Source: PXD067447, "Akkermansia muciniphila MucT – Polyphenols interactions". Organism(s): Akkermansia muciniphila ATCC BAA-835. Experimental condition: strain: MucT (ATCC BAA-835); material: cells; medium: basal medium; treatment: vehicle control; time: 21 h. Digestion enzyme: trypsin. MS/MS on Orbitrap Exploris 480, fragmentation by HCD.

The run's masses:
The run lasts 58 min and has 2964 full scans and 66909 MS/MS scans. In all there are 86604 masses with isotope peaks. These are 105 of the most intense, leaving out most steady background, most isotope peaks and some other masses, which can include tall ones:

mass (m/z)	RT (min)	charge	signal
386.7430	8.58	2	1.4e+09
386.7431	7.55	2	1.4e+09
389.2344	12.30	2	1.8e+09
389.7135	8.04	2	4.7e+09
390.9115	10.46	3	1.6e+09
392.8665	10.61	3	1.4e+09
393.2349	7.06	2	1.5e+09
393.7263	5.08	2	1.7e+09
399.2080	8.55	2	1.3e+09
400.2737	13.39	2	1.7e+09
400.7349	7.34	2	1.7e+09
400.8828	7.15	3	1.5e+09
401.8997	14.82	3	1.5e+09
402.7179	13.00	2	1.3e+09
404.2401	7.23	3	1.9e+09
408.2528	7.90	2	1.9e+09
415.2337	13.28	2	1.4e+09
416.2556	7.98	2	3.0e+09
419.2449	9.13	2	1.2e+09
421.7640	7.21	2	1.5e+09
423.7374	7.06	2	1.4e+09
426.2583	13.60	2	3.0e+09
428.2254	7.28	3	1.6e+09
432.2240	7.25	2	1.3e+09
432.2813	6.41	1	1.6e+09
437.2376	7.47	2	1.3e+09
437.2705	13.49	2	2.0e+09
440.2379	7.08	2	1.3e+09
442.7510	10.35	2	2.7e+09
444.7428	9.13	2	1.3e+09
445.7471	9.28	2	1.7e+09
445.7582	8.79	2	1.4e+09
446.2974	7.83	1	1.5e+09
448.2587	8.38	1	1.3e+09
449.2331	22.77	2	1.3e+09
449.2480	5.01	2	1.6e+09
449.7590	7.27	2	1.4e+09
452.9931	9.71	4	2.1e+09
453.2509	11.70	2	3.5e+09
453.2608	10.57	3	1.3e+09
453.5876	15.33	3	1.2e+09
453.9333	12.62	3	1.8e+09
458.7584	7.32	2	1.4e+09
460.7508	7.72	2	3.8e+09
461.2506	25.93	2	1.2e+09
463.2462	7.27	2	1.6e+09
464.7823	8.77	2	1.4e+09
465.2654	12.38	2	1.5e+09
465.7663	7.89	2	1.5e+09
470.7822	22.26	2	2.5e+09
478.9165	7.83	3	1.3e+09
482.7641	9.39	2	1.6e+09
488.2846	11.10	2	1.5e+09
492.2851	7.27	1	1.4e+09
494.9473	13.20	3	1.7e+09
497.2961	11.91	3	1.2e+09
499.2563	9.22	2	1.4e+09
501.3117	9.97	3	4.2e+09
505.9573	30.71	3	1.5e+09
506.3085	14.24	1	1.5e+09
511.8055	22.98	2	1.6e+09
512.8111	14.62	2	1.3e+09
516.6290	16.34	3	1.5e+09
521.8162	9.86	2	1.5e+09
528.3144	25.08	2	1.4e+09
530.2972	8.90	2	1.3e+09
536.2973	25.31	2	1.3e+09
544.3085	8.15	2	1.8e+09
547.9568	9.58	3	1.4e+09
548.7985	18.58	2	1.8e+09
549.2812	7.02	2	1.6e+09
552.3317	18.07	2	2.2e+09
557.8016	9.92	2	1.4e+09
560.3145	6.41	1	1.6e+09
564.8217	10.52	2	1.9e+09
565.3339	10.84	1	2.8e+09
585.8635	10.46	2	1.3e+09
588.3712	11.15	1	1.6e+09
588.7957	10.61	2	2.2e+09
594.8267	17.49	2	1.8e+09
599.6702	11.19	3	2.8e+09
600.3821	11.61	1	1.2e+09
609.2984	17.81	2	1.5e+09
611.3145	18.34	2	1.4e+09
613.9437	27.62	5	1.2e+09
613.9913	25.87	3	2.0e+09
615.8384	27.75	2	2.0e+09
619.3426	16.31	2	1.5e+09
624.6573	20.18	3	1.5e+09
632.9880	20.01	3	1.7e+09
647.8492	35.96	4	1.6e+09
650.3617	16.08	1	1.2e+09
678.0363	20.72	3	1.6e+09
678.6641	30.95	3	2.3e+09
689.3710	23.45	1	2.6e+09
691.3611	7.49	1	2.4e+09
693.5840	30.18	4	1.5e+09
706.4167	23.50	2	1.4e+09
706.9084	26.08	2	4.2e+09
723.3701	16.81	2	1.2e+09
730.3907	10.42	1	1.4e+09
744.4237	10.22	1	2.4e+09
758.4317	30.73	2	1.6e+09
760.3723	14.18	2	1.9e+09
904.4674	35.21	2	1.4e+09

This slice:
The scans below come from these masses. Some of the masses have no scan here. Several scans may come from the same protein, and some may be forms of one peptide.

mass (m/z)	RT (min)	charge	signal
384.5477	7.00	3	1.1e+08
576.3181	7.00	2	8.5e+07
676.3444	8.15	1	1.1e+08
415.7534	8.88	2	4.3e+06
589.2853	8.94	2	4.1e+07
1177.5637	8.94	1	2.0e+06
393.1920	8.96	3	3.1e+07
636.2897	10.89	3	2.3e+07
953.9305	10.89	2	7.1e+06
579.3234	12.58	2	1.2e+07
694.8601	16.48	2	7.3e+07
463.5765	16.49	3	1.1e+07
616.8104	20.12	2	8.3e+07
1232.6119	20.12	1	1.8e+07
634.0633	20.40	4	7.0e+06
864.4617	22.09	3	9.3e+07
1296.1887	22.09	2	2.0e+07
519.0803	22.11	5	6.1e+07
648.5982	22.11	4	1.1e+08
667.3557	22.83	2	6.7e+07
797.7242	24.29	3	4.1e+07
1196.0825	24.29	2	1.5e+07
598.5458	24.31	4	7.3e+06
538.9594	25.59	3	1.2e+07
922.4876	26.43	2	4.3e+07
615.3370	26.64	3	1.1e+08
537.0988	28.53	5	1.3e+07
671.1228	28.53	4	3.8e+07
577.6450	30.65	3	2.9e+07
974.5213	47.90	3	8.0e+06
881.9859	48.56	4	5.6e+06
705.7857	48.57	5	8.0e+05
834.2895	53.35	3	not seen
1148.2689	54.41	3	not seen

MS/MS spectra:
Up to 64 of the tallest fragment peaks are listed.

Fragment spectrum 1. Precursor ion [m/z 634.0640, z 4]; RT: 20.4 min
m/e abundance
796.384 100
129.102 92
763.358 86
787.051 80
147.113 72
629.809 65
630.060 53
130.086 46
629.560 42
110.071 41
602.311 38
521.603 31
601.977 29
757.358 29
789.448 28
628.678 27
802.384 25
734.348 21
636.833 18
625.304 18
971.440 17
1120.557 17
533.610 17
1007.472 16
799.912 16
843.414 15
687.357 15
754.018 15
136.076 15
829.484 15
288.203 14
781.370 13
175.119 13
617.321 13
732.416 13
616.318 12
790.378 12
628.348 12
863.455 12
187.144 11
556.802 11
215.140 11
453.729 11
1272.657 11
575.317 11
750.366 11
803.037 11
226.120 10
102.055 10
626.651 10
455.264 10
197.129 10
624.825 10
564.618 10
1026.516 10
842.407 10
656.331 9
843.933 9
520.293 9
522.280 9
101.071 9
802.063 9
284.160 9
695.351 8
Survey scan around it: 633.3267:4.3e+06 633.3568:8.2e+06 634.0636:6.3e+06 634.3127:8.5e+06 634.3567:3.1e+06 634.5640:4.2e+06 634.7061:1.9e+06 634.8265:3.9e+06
Rank 1: QRIEEGEEMREESERQLASVK [90%]
Fragment assignments: [(147.113, "y1 +K"), (521.603, "y13^3+"), (564.618, "y14^3+ +E"), (626.651, "y16^3+ +GE"), (750.366, "y19^3+ +IEE"), (802.384, "y20^3+ +R"), (656.331, "b5"), (842.407, "b7 +GE"), (971.440, "b8 +E"), (734.348, "b18^3+"), (763.358, "b19^3+ +S"), (796.384, "b20^3+ +V"), (129.102, "y1-H2O"), (130.086, "y1-NH3"), (695.351, "b6-H2O"), (101.071, "a1"), (629.560, "precursor-H2O^4+"), (629.809, "precursor-NH3^4+"), (102.055, "imm(E)"), (630.060, "precursor-NH3^4+ isotope")]

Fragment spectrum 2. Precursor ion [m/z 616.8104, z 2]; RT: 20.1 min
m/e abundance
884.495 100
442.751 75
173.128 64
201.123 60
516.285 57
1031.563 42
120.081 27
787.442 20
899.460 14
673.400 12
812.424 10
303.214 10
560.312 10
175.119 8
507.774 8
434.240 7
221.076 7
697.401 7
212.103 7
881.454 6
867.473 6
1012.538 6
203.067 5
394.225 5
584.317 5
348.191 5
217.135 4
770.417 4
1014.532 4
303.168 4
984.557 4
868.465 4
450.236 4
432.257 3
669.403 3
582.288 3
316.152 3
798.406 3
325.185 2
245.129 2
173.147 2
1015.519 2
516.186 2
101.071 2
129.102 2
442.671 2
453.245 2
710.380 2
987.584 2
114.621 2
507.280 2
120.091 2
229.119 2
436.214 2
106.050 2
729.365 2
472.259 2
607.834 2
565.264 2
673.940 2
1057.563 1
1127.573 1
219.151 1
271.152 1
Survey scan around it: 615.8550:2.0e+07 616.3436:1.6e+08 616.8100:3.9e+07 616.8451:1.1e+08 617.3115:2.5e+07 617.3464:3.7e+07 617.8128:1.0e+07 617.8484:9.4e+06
Rank 1: INREAIDSLDS [90%]
Fragment assignments: [(106.050, "y1 +S"), (221.076, "y2 +D"), (584.317, "b5"), (697.401, "b6 +I"), (812.424, "b7 +D"), (899.460, "b8 +S"), (450.236, "b8^2+"), (1012.538, "b9 +L"), (1127.573, "b10 +D"), (203.067, "y2-H2O"), (316.152, "y3-H2O"), (881.454, "b8-H2O"), (669.403, "a6")]
Further peaks fit a co-eluting peptide: TVFPNLQEKR (2+), giving y1 175.119, b2 201.123, y2 303.214, b3 348.191, y3 432.257, y4 560.312, y5 673.400, y6 787.442, y7 884.495, y8 1031.563, b9 1057.563

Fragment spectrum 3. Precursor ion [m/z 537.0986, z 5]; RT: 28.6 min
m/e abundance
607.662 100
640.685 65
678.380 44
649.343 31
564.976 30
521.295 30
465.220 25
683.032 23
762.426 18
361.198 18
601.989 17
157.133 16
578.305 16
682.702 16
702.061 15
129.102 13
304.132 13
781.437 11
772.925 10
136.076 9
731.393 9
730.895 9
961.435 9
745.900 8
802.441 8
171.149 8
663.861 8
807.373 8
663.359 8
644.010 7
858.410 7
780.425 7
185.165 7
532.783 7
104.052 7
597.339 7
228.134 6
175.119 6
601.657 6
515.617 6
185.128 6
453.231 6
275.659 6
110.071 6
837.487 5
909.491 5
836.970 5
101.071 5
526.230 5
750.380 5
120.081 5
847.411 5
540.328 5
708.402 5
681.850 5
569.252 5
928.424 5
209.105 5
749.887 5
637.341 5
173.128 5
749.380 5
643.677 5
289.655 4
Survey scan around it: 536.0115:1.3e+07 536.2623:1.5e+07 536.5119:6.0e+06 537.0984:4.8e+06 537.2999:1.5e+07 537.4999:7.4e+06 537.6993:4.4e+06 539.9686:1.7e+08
Rank 1: AHQQLALVQMPQGRPVRIPAEWR [80%]; or AHQQLALVRMPQGRPARIPAEWR [10%]
More than one peptide fits the precursor and some of the fragments.
Fragment assignments, taking the likeliest candidate: [(175.119, "y1 +R"), (361.198, "y2 +W"), (781.437, "y13^2+"), (521.295, "y13^3+"), (564.976, "y14^3+ +M"), (607.662, "y15^3+ +Q"), (640.685, "y16^3+ +V"), (678.380, "y17^3+ +L"), (702.061, "y18^3+ +A"), (209.105, "b2 +AH"), (465.220, "b4 +QQ"), (578.305, "b5 +L"), (289.655, "b5^2+"), (649.343, "b6 +A"), (762.426, "b7 +L"), (772.925, "y13-NH3^2+"), (157.133, "internal LA-CO"), (185.128, "internal LA"), (228.134, "internal VQ"), (101.071, "imm(Q)"), (104.052, "imm(M)"), (110.071, "imm(H)")]

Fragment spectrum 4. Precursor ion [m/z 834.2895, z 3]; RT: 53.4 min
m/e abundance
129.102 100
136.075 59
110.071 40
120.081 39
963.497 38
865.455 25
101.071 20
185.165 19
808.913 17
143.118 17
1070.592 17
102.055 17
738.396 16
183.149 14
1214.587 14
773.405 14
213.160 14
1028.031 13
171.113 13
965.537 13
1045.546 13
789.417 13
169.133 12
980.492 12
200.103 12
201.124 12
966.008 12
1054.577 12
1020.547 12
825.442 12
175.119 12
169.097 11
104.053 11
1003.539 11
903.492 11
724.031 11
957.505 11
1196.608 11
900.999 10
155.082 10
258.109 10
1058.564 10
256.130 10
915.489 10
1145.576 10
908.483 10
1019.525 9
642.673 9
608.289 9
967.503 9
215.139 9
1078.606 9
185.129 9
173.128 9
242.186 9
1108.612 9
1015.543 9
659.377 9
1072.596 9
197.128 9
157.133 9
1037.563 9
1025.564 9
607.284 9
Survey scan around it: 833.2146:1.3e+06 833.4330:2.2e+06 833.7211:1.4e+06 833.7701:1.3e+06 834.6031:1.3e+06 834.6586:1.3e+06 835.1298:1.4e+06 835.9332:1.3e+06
Rank 1: unidentified

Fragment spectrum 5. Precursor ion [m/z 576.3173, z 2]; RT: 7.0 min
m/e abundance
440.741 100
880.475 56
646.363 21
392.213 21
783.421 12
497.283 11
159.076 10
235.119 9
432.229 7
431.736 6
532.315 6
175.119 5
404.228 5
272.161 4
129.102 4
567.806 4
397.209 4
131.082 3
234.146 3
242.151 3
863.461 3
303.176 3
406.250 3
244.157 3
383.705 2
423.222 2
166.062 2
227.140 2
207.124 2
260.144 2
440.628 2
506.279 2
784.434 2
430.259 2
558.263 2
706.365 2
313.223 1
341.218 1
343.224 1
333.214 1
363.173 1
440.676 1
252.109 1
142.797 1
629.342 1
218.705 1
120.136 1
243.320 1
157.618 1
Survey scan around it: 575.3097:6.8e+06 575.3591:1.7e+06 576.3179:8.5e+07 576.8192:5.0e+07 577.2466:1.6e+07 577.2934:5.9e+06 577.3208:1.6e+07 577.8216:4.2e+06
Rank 1: SALPHNKTQR [99%]
Fragment assignments: [(175.119, "y1 +R"), (303.176, "y2 +Q"), (404.228, "y3 +T"), (532.315, "y4 +K"), (646.363, "y5 +N"), (783.421, "y6 +H"), (392.213, "y6^2+"), (880.475, "y7 +P"), (440.741, "y7^2+"), (497.283, "y8^2+ +L"), (159.076, "b2 +SA"), (272.161, "b3 +L"), (506.279, "b5 +PH"), (629.342, "y5-NH3"), (383.705, "y6-NH3^2+"), (863.461, "y7-NH3"), (431.736, "y7-H2O^2+"), (432.229, "y7-NH3^2+"), (131.082, "a2"), (567.806, "precursor-NH3^2+"), (207.124, "internal PH-CO"), (235.119, "internal PH"), (252.109, "internal HN"), (706.365, "internal PHNKTQ")]

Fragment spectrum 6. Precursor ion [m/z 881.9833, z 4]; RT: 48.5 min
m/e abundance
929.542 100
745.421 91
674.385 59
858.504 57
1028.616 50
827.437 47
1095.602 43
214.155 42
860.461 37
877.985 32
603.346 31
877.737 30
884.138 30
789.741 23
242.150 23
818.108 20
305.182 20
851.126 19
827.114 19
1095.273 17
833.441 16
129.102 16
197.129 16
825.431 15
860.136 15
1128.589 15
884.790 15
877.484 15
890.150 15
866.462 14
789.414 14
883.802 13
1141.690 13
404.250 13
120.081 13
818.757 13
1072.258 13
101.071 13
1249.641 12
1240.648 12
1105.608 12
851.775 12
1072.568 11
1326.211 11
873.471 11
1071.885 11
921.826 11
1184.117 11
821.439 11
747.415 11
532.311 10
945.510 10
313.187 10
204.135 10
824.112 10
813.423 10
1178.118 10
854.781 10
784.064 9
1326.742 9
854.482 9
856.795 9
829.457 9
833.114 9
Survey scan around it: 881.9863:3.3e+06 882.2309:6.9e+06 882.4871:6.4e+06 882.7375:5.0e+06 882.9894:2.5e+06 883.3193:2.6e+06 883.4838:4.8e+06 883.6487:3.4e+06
Rank 1: QLAELEQQKEREALKEQFGQLVALAAAQVTGK [90%]
Fragment assignments: [(204.135, "y2 +GK"), (305.182, "y3 +T"), (404.250, "y4 +V"), (532.311, "y5 +Q"), (603.346, "y6 +A"), (674.385, "y7 +A"), (745.421, "y8 +A"), (858.504, "y9 +L"), (929.542, "y10 +A"), (1028.616, "y11 +V"), (1141.690, "y12 +L"), (242.150, "b2 +QL"), (313.187, "b3 +A"), (1128.589, "b19^2+"), (833.114, "b21^3+ +QL"), (129.102, "y1-H2O"), (825.431, "b14-NH3^2+"), (1240.648, "b21-NH3^2+"), (101.071, "a1"), (214.155, "a2"), (877.484, "precursor-H2O^4+"), (120.081, "imm(F)"), (833.441, "b21^3+ isotope"), (877.737, "precursor-H2O^4+ isotope"), (877.985, "precursor-H2O^4+ 2nd isotope")]

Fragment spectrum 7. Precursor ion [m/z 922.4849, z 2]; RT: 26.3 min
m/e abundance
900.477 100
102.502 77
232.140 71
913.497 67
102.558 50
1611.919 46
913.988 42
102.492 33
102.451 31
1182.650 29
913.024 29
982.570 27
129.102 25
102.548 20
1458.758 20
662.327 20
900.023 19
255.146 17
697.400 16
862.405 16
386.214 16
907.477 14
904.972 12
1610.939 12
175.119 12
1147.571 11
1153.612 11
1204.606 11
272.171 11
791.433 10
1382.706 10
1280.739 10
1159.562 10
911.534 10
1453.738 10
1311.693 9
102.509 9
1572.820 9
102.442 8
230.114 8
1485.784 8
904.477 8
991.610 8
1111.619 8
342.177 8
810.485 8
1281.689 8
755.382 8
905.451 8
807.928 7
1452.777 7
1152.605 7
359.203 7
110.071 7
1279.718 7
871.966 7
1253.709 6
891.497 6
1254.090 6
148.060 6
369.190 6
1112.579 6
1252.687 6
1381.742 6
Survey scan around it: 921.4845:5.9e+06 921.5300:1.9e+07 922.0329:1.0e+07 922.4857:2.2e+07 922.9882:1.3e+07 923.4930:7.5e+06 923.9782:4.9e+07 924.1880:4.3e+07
Rank 1: TQRFEAEATLGPLASPR [99%]
Fragment assignments: [(175.119, "y1 +R"), (272.171, "y2 +P"), (359.203, "y3 +S"), (697.400, "y7"), (810.485, "y8 +L"), (911.534, "y9 +T"), (982.570, "y10 +A"), (1111.619, "y11 +E"), (1182.650, "y12 +A"), (1311.693, "y13 +E"), (1458.758, "y14 +F"), (807.928, "y15^2+ +R"), (871.966, "y16^2+ +Q"), (230.114, "b2 +TQ"), (386.214, "b3 +R"), (662.327, "b5 +FE"), (862.405, "b7 +AE"), (1147.571, "b10 +ATL"), (1204.606, "b11 +G"), (1485.784, "b14 +PLA"), (1572.820, "b15 +S"), (255.146, "y2-NH3"), (342.177, "y3-NH3"), (369.190, "b3-NH3"), (913.497, "precursor-H2O^2+"), (913.988, "precursor-NH3^2+")]

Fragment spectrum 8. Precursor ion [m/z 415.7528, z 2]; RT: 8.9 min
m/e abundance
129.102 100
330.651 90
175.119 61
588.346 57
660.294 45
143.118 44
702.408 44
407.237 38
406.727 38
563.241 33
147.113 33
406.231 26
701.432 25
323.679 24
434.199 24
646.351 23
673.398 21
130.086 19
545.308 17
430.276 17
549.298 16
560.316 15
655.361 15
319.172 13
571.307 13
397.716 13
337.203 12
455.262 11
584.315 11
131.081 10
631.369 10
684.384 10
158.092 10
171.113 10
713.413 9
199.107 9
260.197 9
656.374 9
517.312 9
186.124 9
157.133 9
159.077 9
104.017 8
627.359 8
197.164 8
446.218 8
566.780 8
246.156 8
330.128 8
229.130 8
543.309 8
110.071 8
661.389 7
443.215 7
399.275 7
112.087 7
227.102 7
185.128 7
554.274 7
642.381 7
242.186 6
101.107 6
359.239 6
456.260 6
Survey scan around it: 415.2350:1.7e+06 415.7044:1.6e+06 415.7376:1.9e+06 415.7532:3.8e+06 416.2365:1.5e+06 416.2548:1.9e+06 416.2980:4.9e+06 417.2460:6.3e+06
Rank 1: KAEEIIK [98%]
Fragment assignments: [(147.113, "y1 +K"), (260.197, "y2 +I"), (631.369, "y5 +EEI"), (702.408, "y6 +A"), (571.307, "b5"), (684.384, "b6 +I"), (129.102, "y1-H2O"), (130.086, "y1-NH3"), (242.186, "y2-H2O"), (554.274, "b5-NH3"), (101.107, "a1"), (407.237, "precursor-NH3^2+")]

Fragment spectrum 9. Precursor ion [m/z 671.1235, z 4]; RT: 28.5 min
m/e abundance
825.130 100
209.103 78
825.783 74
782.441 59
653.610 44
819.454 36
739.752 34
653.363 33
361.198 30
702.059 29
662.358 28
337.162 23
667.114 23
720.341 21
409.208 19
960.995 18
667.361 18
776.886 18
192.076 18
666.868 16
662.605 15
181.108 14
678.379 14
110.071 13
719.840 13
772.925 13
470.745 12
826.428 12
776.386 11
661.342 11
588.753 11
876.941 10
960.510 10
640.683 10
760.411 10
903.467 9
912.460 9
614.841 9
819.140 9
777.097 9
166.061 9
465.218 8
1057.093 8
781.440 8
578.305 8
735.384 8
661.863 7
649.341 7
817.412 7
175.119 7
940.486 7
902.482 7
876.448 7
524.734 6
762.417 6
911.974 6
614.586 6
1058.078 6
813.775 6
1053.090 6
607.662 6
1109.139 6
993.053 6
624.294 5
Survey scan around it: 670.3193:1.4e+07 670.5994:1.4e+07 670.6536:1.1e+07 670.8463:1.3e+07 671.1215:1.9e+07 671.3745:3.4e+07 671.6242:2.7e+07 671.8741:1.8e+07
Rank 1: AHQQLALVRMPQGRPARIPAEWR [60%]; or AHQQLALVQMPQGRPVRIPAEWR [30%]
More than one peptide fits the precursor and some of the fragments.
Fragment assignments, taking the likeliest candidate: [(175.119, "y1 +R"), (361.198, "y2 +W"), (607.662, "y15^3+"), (960.510, "y16^2+ +V"), (640.683, "y16^3+"), (678.379, "y17^3+ +L"), (702.059, "y18^3+ +A"), (1109.139, "y19^2+ +L"), (739.752, "y19^3+"), (782.441, "y20^3+ +Q"), (825.130, "y21^3+ +Q"), (653.363, "y22^4+ +H"), (209.103, "b2 +AH"), (337.162, "b3 +Q"), (465.218, "b4 +Q"), (578.305, "b5 +L"), (649.341, "b6 +A"), (762.417, "b7 +L"), (902.482, "y15-NH3^2+"), (614.841, "b11-NH3^2+"), (181.108, "a2"), (666.868, "precursor-NH3^4+"), (110.071, "imm(H)"), (653.610, "y22^4+ isotope"), (667.114, "precursor-NH3^4+ isotope"), (667.361, "precursor-NH3^4+ 2nd isotope")]

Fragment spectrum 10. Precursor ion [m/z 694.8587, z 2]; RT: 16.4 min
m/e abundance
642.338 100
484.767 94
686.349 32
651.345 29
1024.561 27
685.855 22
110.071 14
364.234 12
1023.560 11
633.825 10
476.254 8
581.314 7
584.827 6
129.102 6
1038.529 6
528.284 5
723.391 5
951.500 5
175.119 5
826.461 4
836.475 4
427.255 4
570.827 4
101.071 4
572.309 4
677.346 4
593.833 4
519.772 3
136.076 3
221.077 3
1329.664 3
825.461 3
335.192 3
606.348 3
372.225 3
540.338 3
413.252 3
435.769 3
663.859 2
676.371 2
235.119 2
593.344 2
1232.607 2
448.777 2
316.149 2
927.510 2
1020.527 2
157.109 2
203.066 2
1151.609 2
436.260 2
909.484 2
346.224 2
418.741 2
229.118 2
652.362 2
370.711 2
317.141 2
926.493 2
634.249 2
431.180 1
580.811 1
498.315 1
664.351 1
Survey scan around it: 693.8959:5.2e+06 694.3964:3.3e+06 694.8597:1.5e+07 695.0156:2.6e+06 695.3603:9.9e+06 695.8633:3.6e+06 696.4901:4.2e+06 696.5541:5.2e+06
Rank 1: RINREAIDSLDS [99%]
Fragment assignments: [(221.077, "y2 +DS"), (1232.607, "y11"), (540.338, "b4"), (370.711, "b6^2+ +EA"), (427.255, "b7^2+ +I"), (484.767, "b8^2+ +D"), (528.284, "b9^2+ +S"), (584.827, "b10^2+ +L"), (642.338, "b11^2+ +D"), (203.066, "y2-H2O"), (316.149, "y3-H2O"), (723.391, "b6-NH3"), (836.475, "b7-NH3"), (418.741, "b7-NH3^2+"), (951.500, "b8-NH3"), (476.254, "b8-NH3^2+"), (1038.529, "b9-NH3"), (519.772, "b9-NH3^2+"), (1151.609, "b10-NH3"), (633.825, "b11-NH3^2+"), (685.855, "precursor-H2O^2+"), (686.349, "precursor-NH3^2+"), (229.118, "internal ID"), (431.180, "internal DSLD")]

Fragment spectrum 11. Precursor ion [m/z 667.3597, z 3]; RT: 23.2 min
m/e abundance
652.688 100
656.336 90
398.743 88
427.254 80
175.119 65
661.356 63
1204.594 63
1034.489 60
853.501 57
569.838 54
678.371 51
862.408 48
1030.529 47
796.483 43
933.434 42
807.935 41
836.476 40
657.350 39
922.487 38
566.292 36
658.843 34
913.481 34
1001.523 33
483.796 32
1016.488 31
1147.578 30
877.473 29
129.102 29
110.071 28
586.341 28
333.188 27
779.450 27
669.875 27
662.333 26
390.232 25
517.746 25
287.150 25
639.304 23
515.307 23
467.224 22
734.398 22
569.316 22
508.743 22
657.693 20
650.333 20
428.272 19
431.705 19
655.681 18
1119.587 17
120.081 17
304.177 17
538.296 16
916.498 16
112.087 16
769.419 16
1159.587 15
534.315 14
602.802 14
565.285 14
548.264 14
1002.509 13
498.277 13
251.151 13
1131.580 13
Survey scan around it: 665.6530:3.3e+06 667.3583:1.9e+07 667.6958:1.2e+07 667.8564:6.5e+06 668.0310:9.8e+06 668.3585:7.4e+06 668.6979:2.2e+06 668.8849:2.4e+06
Compared with scan 7, this peptide measures about 156.10 Da heavier. Shared peaks include scan 7's b5, b7, b10, b11 and y1. Moved by the same mass: scan 7's y2 to 428.272 (y3 here), y3 to 515.307 (y4 here), y7 to 853.501 (y8 here).
Rank 1: TQRFEAEATLGPLASPRR [99%]
Fragment assignments: [(175.119, "y1 +R"), (428.272, "y3 +PR"), (515.307, "y4 +S"), (586.341, "y5 +A"), (796.483, "y7 +PL"), (398.743, "y7^2+"), (853.501, "y8 +G"), (427.254, "y8^2+"), (483.796, "y9^2+ +L"), (534.315, "y10^2+ +T"), (569.838, "y11^2+ +A"), (669.875, "y13^2+ +AE"), (734.398, "y14^2+ +E"), (807.935, "y15^2+ +F"), (662.333, "b5"), (862.408, "b7 +AE"), (431.705, "b7^2+"), (933.434, "b8 +A"), (467.224, "b8^2+"), (1034.489, "b9 +T"), (517.746, "b9^2+"), (1147.578, "b10 +L"), (1204.594, "b11 +G"), (602.802, "b11^2+"), (913.481, "b17^2+"), (498.277, "y4-NH3"), (569.316, "y5-NH3"), (779.450, "y7-NH3"), (390.232, "y7-NH3^2+"), (836.476, "y8-NH3"), (877.473, "y16-NH3^2+"), (1016.488, "b9-H2O"), (508.743, "b9-H2O^2+"), (565.285, "b10-H2O^2+"), (661.356, "precursor-H2O^3+"), (112.087, "imm(R-NH3)"), (120.081, "imm(F)")]
Further peaks fit a co-eluting peptide: FRNFLPPESAR (2+), giving b2 304.177, y3 333.188, y6 656.336, b5 678.371, y7 769.419, b8 1001.523, y9 1030.529, b10 1159.587

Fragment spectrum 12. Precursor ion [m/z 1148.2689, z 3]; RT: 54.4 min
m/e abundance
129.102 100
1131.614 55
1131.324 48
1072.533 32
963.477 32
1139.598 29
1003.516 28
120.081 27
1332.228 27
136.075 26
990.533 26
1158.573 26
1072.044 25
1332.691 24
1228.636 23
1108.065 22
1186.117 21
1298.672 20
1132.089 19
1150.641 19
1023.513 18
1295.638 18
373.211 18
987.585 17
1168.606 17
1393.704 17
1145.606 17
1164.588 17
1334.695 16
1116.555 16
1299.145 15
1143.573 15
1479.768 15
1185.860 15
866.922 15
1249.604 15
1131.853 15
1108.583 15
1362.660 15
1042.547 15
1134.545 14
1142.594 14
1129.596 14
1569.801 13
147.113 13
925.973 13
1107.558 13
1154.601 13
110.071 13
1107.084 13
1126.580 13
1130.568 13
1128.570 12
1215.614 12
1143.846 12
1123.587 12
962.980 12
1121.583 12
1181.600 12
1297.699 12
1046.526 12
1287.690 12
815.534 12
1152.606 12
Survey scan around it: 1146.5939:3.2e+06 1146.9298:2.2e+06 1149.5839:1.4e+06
Rank 1: none found

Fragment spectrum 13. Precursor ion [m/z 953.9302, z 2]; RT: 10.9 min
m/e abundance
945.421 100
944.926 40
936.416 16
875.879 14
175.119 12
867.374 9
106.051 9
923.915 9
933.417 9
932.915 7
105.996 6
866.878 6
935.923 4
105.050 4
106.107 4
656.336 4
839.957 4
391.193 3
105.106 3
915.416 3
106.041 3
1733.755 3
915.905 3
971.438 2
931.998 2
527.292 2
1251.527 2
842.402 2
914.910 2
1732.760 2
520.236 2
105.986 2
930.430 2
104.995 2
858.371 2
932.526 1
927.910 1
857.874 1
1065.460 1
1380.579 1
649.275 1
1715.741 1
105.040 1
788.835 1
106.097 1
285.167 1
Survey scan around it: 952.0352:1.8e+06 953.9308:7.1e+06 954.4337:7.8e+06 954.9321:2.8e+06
Relative to scan 1, the neutral mass is about 626.38 Da lighter. Recurring here: scan 1's b5, b7 and b8.
Rank 1: QRIEEGEEMREESER [99%]
Fragment assignments: [(175.119, "y1 +R"), (391.193, "y3 +SE"), (520.236, "y4 +E"), (649.275, "y5 +E"), (936.416, "y7 +MR"), (1065.460, "y8 +E"), (1251.527, "y10 +GE"), (1380.579, "y11 +E"), (285.167, "b2 +QR"), (527.292, "b4 +IE"), (656.336, "b5 +E"), (842.402, "b7 +GE"), (971.438, "b8 +E"), (1732.760, "b14"), (866.878, "b14^2+"), (857.874, "b14-H2O^2+"), (858.371, "b14-NH3^2+"), (944.926, "precursor-H2O^2+"), (945.421, "precursor-NH3^2+"), (867.374, "b14^2+ isotope"), (1733.755, "b14 isotope")]

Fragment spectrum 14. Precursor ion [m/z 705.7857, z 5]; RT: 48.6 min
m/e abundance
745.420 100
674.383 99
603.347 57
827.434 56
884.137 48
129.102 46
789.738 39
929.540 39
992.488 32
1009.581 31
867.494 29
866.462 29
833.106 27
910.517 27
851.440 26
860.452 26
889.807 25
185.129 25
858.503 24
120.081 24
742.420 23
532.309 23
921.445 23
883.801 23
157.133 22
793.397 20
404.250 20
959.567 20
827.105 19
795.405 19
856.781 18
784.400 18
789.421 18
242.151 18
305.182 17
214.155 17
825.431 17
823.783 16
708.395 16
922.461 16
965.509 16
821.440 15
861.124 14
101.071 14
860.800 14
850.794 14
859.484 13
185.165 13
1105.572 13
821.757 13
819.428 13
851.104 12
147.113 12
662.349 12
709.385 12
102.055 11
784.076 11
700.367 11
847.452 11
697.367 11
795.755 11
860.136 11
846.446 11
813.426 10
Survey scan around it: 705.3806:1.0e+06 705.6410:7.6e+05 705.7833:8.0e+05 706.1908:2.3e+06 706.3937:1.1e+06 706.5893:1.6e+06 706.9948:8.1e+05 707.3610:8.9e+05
The same neutral mass as scan 6, in a different charge state and at about the same time. Shared peaks include scan 6's y3, y4, y5, y6, y7, y8, y9 and y10.
Rank 1: QLAELEQQKEREALKEQFGQLVALAAAQVTGK [90%]
Fragment assignments: [(147.113, "y1 +K"), (305.182, "y3 +TG"), (404.250, "y4 +V"), (532.309, "y5 +Q"), (603.347, "y6 +A"), (674.383, "y7 +A"), (745.420, "y8 +A"), (858.503, "y9 +L"), (929.540, "y10 +A"), (242.151, "b2 +QL"), (795.405, "b20^3+"), (833.106, "b21^3+ +L"), (889.807, "b23^3+ +VA"), (129.102, "y1-H2O"), (922.461, "b8-H2O"), (825.431, "b14-NH3^2+"), (101.071, "a1"), (214.155, "a2"), (102.055, "imm(E)"), (120.081, "imm(F)")]
Further peaks fit a co-eluting peptide: GLVKWSAPAVLAQMDTLWK (3+), giving y5 662.349, b7 742.420, b9 910.517, y7 921.445, y8 992.488, b10 1009.581, y9 1105.572

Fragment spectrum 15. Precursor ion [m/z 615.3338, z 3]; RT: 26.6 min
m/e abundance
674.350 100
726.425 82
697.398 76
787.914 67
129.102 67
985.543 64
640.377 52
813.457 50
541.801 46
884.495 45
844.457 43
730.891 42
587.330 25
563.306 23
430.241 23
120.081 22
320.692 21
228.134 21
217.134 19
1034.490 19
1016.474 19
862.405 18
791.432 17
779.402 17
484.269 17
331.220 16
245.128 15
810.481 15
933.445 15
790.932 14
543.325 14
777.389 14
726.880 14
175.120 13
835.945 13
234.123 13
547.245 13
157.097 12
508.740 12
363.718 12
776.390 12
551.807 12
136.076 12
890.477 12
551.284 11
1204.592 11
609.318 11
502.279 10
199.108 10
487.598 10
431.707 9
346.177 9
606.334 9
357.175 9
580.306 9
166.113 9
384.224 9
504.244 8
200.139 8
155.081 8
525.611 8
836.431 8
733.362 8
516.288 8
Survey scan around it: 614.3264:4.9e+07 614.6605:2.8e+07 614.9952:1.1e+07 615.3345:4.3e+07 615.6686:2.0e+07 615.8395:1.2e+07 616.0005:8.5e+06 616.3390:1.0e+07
The same neutral mass as scan 7, in a different charge state and at about the same time. Recurring here: that scan's b7, b11, y1, y7 and y8.
Rank 1: TQRFEAEATLGPLASPR [90%]
Fragment assignments: [(175.120, "y1 +R"), (430.241, "y4 +ASP"), (543.325, "y5 +L"), (640.377, "y6 +P"), (320.692, "y6^2+"), (697.398, "y7 +G"), (810.481, "y8 +L"), (733.362, "b6"), (862.405, "b7 +E"), (431.707, "b7^2+"), (933.445, "b8 +A"), (1034.490, "b9 +T"), (1204.592, "b11 +LG"), (1016.474, "b9-H2O"), (508.740, "b9-H2O^2+"), (609.318, "precursor-H2O^3+"), (120.081, "imm(F)")]

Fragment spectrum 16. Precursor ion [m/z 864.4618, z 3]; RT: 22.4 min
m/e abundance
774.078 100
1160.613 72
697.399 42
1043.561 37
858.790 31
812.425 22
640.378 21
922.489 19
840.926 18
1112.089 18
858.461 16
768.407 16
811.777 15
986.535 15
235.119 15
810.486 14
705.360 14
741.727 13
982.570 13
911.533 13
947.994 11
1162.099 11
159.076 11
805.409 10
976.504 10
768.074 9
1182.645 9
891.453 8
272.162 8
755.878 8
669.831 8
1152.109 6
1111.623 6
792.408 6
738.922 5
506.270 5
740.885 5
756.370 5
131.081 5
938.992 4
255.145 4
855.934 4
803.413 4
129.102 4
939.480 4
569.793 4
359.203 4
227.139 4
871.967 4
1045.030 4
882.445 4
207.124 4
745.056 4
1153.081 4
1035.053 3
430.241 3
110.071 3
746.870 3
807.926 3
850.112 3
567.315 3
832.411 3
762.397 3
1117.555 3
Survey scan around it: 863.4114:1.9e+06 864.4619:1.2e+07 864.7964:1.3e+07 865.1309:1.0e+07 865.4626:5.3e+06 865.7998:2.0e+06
Compared with scan 15, the neutral mass is about 747.38 Da heavier. The peaks in common include scan 15's y4, y6, y7 and y8. Moved by the same mass, divided by the ion's charge: that scan's b7^2+ to 805.409 (b14^2+ here).
Rank 1: SALPHNKTQRFEAEATLGPLASPR [99%]
Fragment assignments: [(359.203, "y3 +SPR"), (430.241, "y4 +A"), (640.378, "y6 +PL"), (697.399, "y7 +G"), (810.486, "y8 +L"), (911.533, "y9 +T"), (982.570, "y10 +A"), (1111.623, "y11 +E"), (1182.645, "y12 +A"), (807.926, "y15^2+ +RFE"), (871.967, "y16^2+ +Q"), (922.489, "y17^2+ +T"), (986.535, "y18^2+ +K"), (1043.561, "y19^2+ +N"), (1112.089, "y20^2+ +H"), (774.078, "y21^3+ +P"), (811.777, "y22^3+ +L"), (159.076, "b2 +SA"), (272.162, "b3 +L"), (506.270, "b5 +PH"), (567.315, "b10^2+"), (705.360, "b12^2+ +FE"), (740.885, "b13^2+ +A"), (805.409, "b14^2+ +E"), (840.926, "b15^2+ +A"), (891.453, "b16^2+ +T"), (947.994, "b17^2+ +L"), (976.504, "b18^2+ +G"), (1160.613, "b22^2+"), (255.145, "y2-NH3"), (1035.053, "y19-NH3^2+"), (832.411, "b15-NH3^2+"), (882.445, "b16-H2O^2+"), (938.992, "b17-H2O^2+"), (939.480, "b17-NH3^2+"), (1152.109, "b22-NH3^2+"), (131.081, "a2"), (858.461, "precursor-H2O^3+"), (858.790, "precursor-NH3^3+"), (207.124, "internal PH-CO"), (235.119, "internal PH"), (110.071, "imm(H)")]

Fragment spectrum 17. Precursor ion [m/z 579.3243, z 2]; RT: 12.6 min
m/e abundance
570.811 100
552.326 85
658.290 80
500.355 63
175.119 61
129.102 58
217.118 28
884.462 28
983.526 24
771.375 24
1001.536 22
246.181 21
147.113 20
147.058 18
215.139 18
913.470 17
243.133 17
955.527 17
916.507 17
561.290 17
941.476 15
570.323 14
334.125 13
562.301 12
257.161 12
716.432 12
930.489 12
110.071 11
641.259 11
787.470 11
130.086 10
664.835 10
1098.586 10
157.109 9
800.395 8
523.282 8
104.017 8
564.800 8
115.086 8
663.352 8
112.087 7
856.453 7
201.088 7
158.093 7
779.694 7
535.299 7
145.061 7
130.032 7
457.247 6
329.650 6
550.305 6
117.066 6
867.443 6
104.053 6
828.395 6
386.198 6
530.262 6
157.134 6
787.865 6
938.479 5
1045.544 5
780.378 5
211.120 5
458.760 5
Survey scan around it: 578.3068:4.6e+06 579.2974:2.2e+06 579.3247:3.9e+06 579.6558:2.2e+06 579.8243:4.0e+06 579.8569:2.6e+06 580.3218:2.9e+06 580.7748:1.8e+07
Rank 1: RASNNDLLVR [99%]
Fragment assignments: [(175.119, "y1 +R"), (500.355, "y4 +LLV"), (1001.536, "y9"), (658.290, "b6"), (329.650, "b6^2+"), (771.375, "b7 +L"), (884.462, "b8 +L"), (983.526, "b9 +V"), (157.109, "y1-H2O"), (158.093, "y1-NH3"), (257.161, "y2-NH3"), (913.470, "y8-NH3"), (211.120, "b2-NH3"), (641.259, "b6-NH3"), (955.527, "a9"), (570.323, "precursor-H2O^2+"), (570.811, "precursor-NH3^2+"), (112.087, "imm(R-NH3)")]

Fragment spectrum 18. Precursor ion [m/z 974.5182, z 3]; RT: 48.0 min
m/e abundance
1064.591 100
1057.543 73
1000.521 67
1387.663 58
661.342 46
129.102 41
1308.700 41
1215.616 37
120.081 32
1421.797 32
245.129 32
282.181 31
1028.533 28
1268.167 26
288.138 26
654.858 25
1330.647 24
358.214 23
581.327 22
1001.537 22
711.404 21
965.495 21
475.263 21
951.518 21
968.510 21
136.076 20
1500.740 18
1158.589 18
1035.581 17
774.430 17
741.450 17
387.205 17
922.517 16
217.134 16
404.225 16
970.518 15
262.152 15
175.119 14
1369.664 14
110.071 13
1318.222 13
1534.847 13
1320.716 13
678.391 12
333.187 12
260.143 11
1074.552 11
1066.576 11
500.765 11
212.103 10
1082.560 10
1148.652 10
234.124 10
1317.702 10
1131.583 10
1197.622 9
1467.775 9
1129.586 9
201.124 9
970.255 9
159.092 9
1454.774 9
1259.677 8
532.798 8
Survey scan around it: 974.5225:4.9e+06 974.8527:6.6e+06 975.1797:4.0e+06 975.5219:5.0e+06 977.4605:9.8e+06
Rank 1: unknown

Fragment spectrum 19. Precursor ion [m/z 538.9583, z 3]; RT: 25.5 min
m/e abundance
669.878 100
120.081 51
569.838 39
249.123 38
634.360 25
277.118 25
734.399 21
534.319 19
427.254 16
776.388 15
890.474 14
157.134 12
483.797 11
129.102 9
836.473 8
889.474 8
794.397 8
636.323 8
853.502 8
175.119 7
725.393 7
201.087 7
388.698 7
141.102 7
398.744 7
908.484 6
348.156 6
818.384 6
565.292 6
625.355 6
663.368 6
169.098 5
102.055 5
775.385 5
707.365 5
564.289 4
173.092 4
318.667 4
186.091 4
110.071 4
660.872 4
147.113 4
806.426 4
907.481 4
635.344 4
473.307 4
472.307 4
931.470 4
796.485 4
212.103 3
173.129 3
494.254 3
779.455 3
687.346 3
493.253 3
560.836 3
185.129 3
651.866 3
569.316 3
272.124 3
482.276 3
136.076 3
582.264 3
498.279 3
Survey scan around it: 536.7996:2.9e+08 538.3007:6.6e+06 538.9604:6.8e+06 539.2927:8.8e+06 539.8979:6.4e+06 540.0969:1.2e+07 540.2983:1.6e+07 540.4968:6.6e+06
Compared with scan 11, the neutral mass is about 385.20 Da lighter. The peaks in common include that scan's y7^2+, y8, y8^2+, y9^2+, y10^2+, y11^2+, y13^2+ and y14^2+.
Rank 1: FEAEATLGPLASPRR [99%]
Fragment assignments: [(175.119, "y1 +R"), (796.485, "y7"), (398.744, "y7^2+"), (853.502, "y8 +G"), (427.254, "y8^2+"), (483.797, "y9^2+ +L"), (534.319, "y10^2+ +T"), (569.838, "y11^2+ +A"), (634.360, "y12^2+ +E"), (669.878, "y13^2+ +A"), (734.399, "y14^2+ +E"), (277.118, "b2 +FE"), (348.156, "b3 +A"), (498.279, "y4-NH3"), (569.316, "y5-NH3"), (779.455, "y7-NH3"), (836.473, "y8-NH3"), (560.836, "y11-H2O^2+"), (625.355, "y12-H2O^2+"), (660.872, "y13-H2O^2+"), (725.393, "y14-H2O^2+"), (249.123, "a2"), (157.134, "internal LA-CO"), (173.092, "internal AT"), (185.129, "internal LA"), (201.087, "internal EA"), (272.124, "internal AEA"), (102.055, "imm(E)"), (120.081, "imm(F)")]

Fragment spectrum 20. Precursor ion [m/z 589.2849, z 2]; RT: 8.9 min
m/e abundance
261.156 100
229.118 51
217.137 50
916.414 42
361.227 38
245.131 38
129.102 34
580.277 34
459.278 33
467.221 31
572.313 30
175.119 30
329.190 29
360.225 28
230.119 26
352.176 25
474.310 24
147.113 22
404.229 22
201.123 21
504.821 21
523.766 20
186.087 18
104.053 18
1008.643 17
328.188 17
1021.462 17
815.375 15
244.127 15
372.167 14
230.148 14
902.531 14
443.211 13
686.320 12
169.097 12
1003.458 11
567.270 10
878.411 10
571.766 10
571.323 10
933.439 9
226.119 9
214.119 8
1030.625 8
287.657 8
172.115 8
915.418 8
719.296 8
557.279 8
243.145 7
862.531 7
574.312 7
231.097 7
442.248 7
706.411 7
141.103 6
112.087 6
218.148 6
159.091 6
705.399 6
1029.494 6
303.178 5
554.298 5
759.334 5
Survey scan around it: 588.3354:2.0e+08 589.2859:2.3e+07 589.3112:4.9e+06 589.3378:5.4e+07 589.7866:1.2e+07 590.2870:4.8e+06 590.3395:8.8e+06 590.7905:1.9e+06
Rank 1: MLTEEDQRR [99%]
Fragment assignments: [(175.119, "y1 +R"), (459.278, "y3 +QR"), (574.312, "y4 +D"), (287.657, "y4^2+"), (352.176, "y5^2+ +E"), (933.439, "y7 +TE"), (467.221, "y7^2+"), (523.766, "y8^2+ +L"), (245.131, "b2 +ML"), (719.296, "b6"), (1003.458, "b8 +QR"), (442.248, "y3-NH3"), (557.279, "y4-NH3"), (686.320, "y5-NH3"), (815.375, "y6-NH3"), (915.418, "y7-H2O"), (916.414, "y7-NH3"), (1029.494, "y8-NH3"), (217.137, "a2"), (580.277, "precursor-H2O^2+"), (104.053, "imm(M)"), (112.087, "imm(R-NH3)")]

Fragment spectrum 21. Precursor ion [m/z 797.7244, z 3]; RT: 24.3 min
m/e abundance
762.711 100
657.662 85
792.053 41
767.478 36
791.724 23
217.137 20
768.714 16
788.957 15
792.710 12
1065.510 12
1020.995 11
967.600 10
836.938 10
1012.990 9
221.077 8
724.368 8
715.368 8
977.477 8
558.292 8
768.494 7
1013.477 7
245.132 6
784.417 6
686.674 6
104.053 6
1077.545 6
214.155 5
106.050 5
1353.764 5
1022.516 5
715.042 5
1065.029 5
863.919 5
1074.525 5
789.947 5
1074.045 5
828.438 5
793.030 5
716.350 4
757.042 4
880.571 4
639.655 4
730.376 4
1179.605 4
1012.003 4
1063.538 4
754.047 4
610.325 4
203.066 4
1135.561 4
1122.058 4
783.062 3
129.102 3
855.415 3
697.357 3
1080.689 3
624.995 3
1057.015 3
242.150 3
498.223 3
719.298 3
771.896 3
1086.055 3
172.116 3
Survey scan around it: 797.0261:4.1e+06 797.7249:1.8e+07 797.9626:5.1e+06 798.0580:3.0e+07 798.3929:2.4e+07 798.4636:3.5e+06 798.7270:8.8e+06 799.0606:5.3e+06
Rank 1: MLTEEDQRRINREAIDSLDS [90%]
Fragment assignments: [(106.050, "y1 +S"), (221.077, "y2 +D"), (836.938, "y14^2+"), (716.350, "y18^3+"), (754.047, "y19^3+ +L"), (245.132, "b2 +ML"), (719.298, "b6"), (771.896, "b12^2+"), (1086.055, "b18^2+"), (203.066, "y2-H2O"), (828.438, "y14-NH3^2+"), (1065.029, "y18-H2O^2+"), (1065.510, "y18-NH3^2+"), (1122.058, "y19-NH3^2+"), (977.477, "b16-NH3^2+"), (1020.995, "b17-NH3^2+"), (1077.545, "b18-NH3^2+"), (217.137, "a2"), (791.724, "precursor-H2O^3+"), (792.053, "precursor-NH3^3+"), (104.053, "imm(M)")]

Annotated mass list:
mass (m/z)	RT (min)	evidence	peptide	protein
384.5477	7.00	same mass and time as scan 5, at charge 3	SALPHNKTQR	Lipoprotein (A0AAP8TAI8)
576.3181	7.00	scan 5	SALPHNKTQR	Lipoprotein (A0AAP8TAI8)
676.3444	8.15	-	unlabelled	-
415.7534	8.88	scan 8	KAEEIIK	atpF
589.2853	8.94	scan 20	MLTEEDQRR	atpF
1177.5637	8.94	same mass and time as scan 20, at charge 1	MLTEEDQRR	atpF
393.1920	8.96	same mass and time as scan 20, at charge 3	MLTEEDQRR	atpF
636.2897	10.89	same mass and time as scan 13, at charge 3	QRIEEGEEMREESER	atpF
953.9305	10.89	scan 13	QRIEEGEEMREESER	atpF
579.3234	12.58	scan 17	RASNNDLLVR	Thioesterase superfamily protein (B2UPC8)
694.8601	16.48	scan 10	RINREAIDSLDS	atpF
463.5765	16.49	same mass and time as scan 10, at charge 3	RINREAIDSLDS	atpF
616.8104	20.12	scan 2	INREAIDSLDS	atpF
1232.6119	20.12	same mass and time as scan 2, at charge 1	INREAIDSLDS	atpF
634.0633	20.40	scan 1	QRIEEGEEMREESERQLASVK	atpF
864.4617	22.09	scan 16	SALPHNKTQRFEAEATLGPLASPR	Lipoprotein (A0AAP8TAI8)
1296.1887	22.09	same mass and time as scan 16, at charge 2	SALPHNKTQRFEAEATLGPLASPR	Lipoprotein (A0AAP8TAI8)
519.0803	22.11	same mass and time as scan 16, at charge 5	SALPHNKTQRFEAEATLGPLASPR	Lipoprotein (A0AAP8TAI8)
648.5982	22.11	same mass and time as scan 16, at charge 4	SALPHNKTQRFEAEATLGPLASPR	Lipoprotein (A0AAP8TAI8)
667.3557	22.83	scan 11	TQRFEAEATLGPLASPRR	Lipoprotein (A0AAP8TAI8)
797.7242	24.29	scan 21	MLTEEDQRRINREAIDSLDS	atpF
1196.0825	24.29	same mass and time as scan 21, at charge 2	MLTEEDQRRINREAIDSLDS	atpF
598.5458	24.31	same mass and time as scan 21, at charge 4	MLTEEDQRRINREAIDSLDS	atpF
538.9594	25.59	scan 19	FEAEATLGPLASPRR	Lipoprotein (A0AAP8TAI8)
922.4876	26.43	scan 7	TQRFEAEATLGPLASPR	Lipoprotein (A0AAP8TAI8)
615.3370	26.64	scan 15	TQRFEAEATLGPLASPR	Lipoprotein (A0AAP8TAI8)
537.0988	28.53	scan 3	AHQQLALVQMPQGRPVRIPAEWR (uncertain)	Thioesterase superfamily protein (B2UPC8), if the peptide is right
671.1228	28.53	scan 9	AHQQLALVRMPQGRPARIPAEWR (uncertain)	-
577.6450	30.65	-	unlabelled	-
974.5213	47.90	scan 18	unlabelled	-
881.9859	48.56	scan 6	QLAELEQQKEREALKEQFGQLVALAAAQVTGK	atpF
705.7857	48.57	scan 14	QLAELEQQKEREALKEQFGQLVALAAAQVTGK	atpF
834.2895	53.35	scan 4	unlabelled	-
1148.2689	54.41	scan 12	unlabelled	-

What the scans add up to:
- Scans 1, 2, 6, 8, 10, 13, 14, 20 and 21: 8 peptides of ATP synthase subunit b (atpF, B2UNX8). These scans cover residues 55-75, 114-120 and 124-175 of its 175 residues.
- Scans 5, 7, 11, 15, 16 and 19: 5 peptides of Lipoprotein (CXU09_03270, A0AAP8TAI8). These scans cover residues 52-76 of its 76 residues.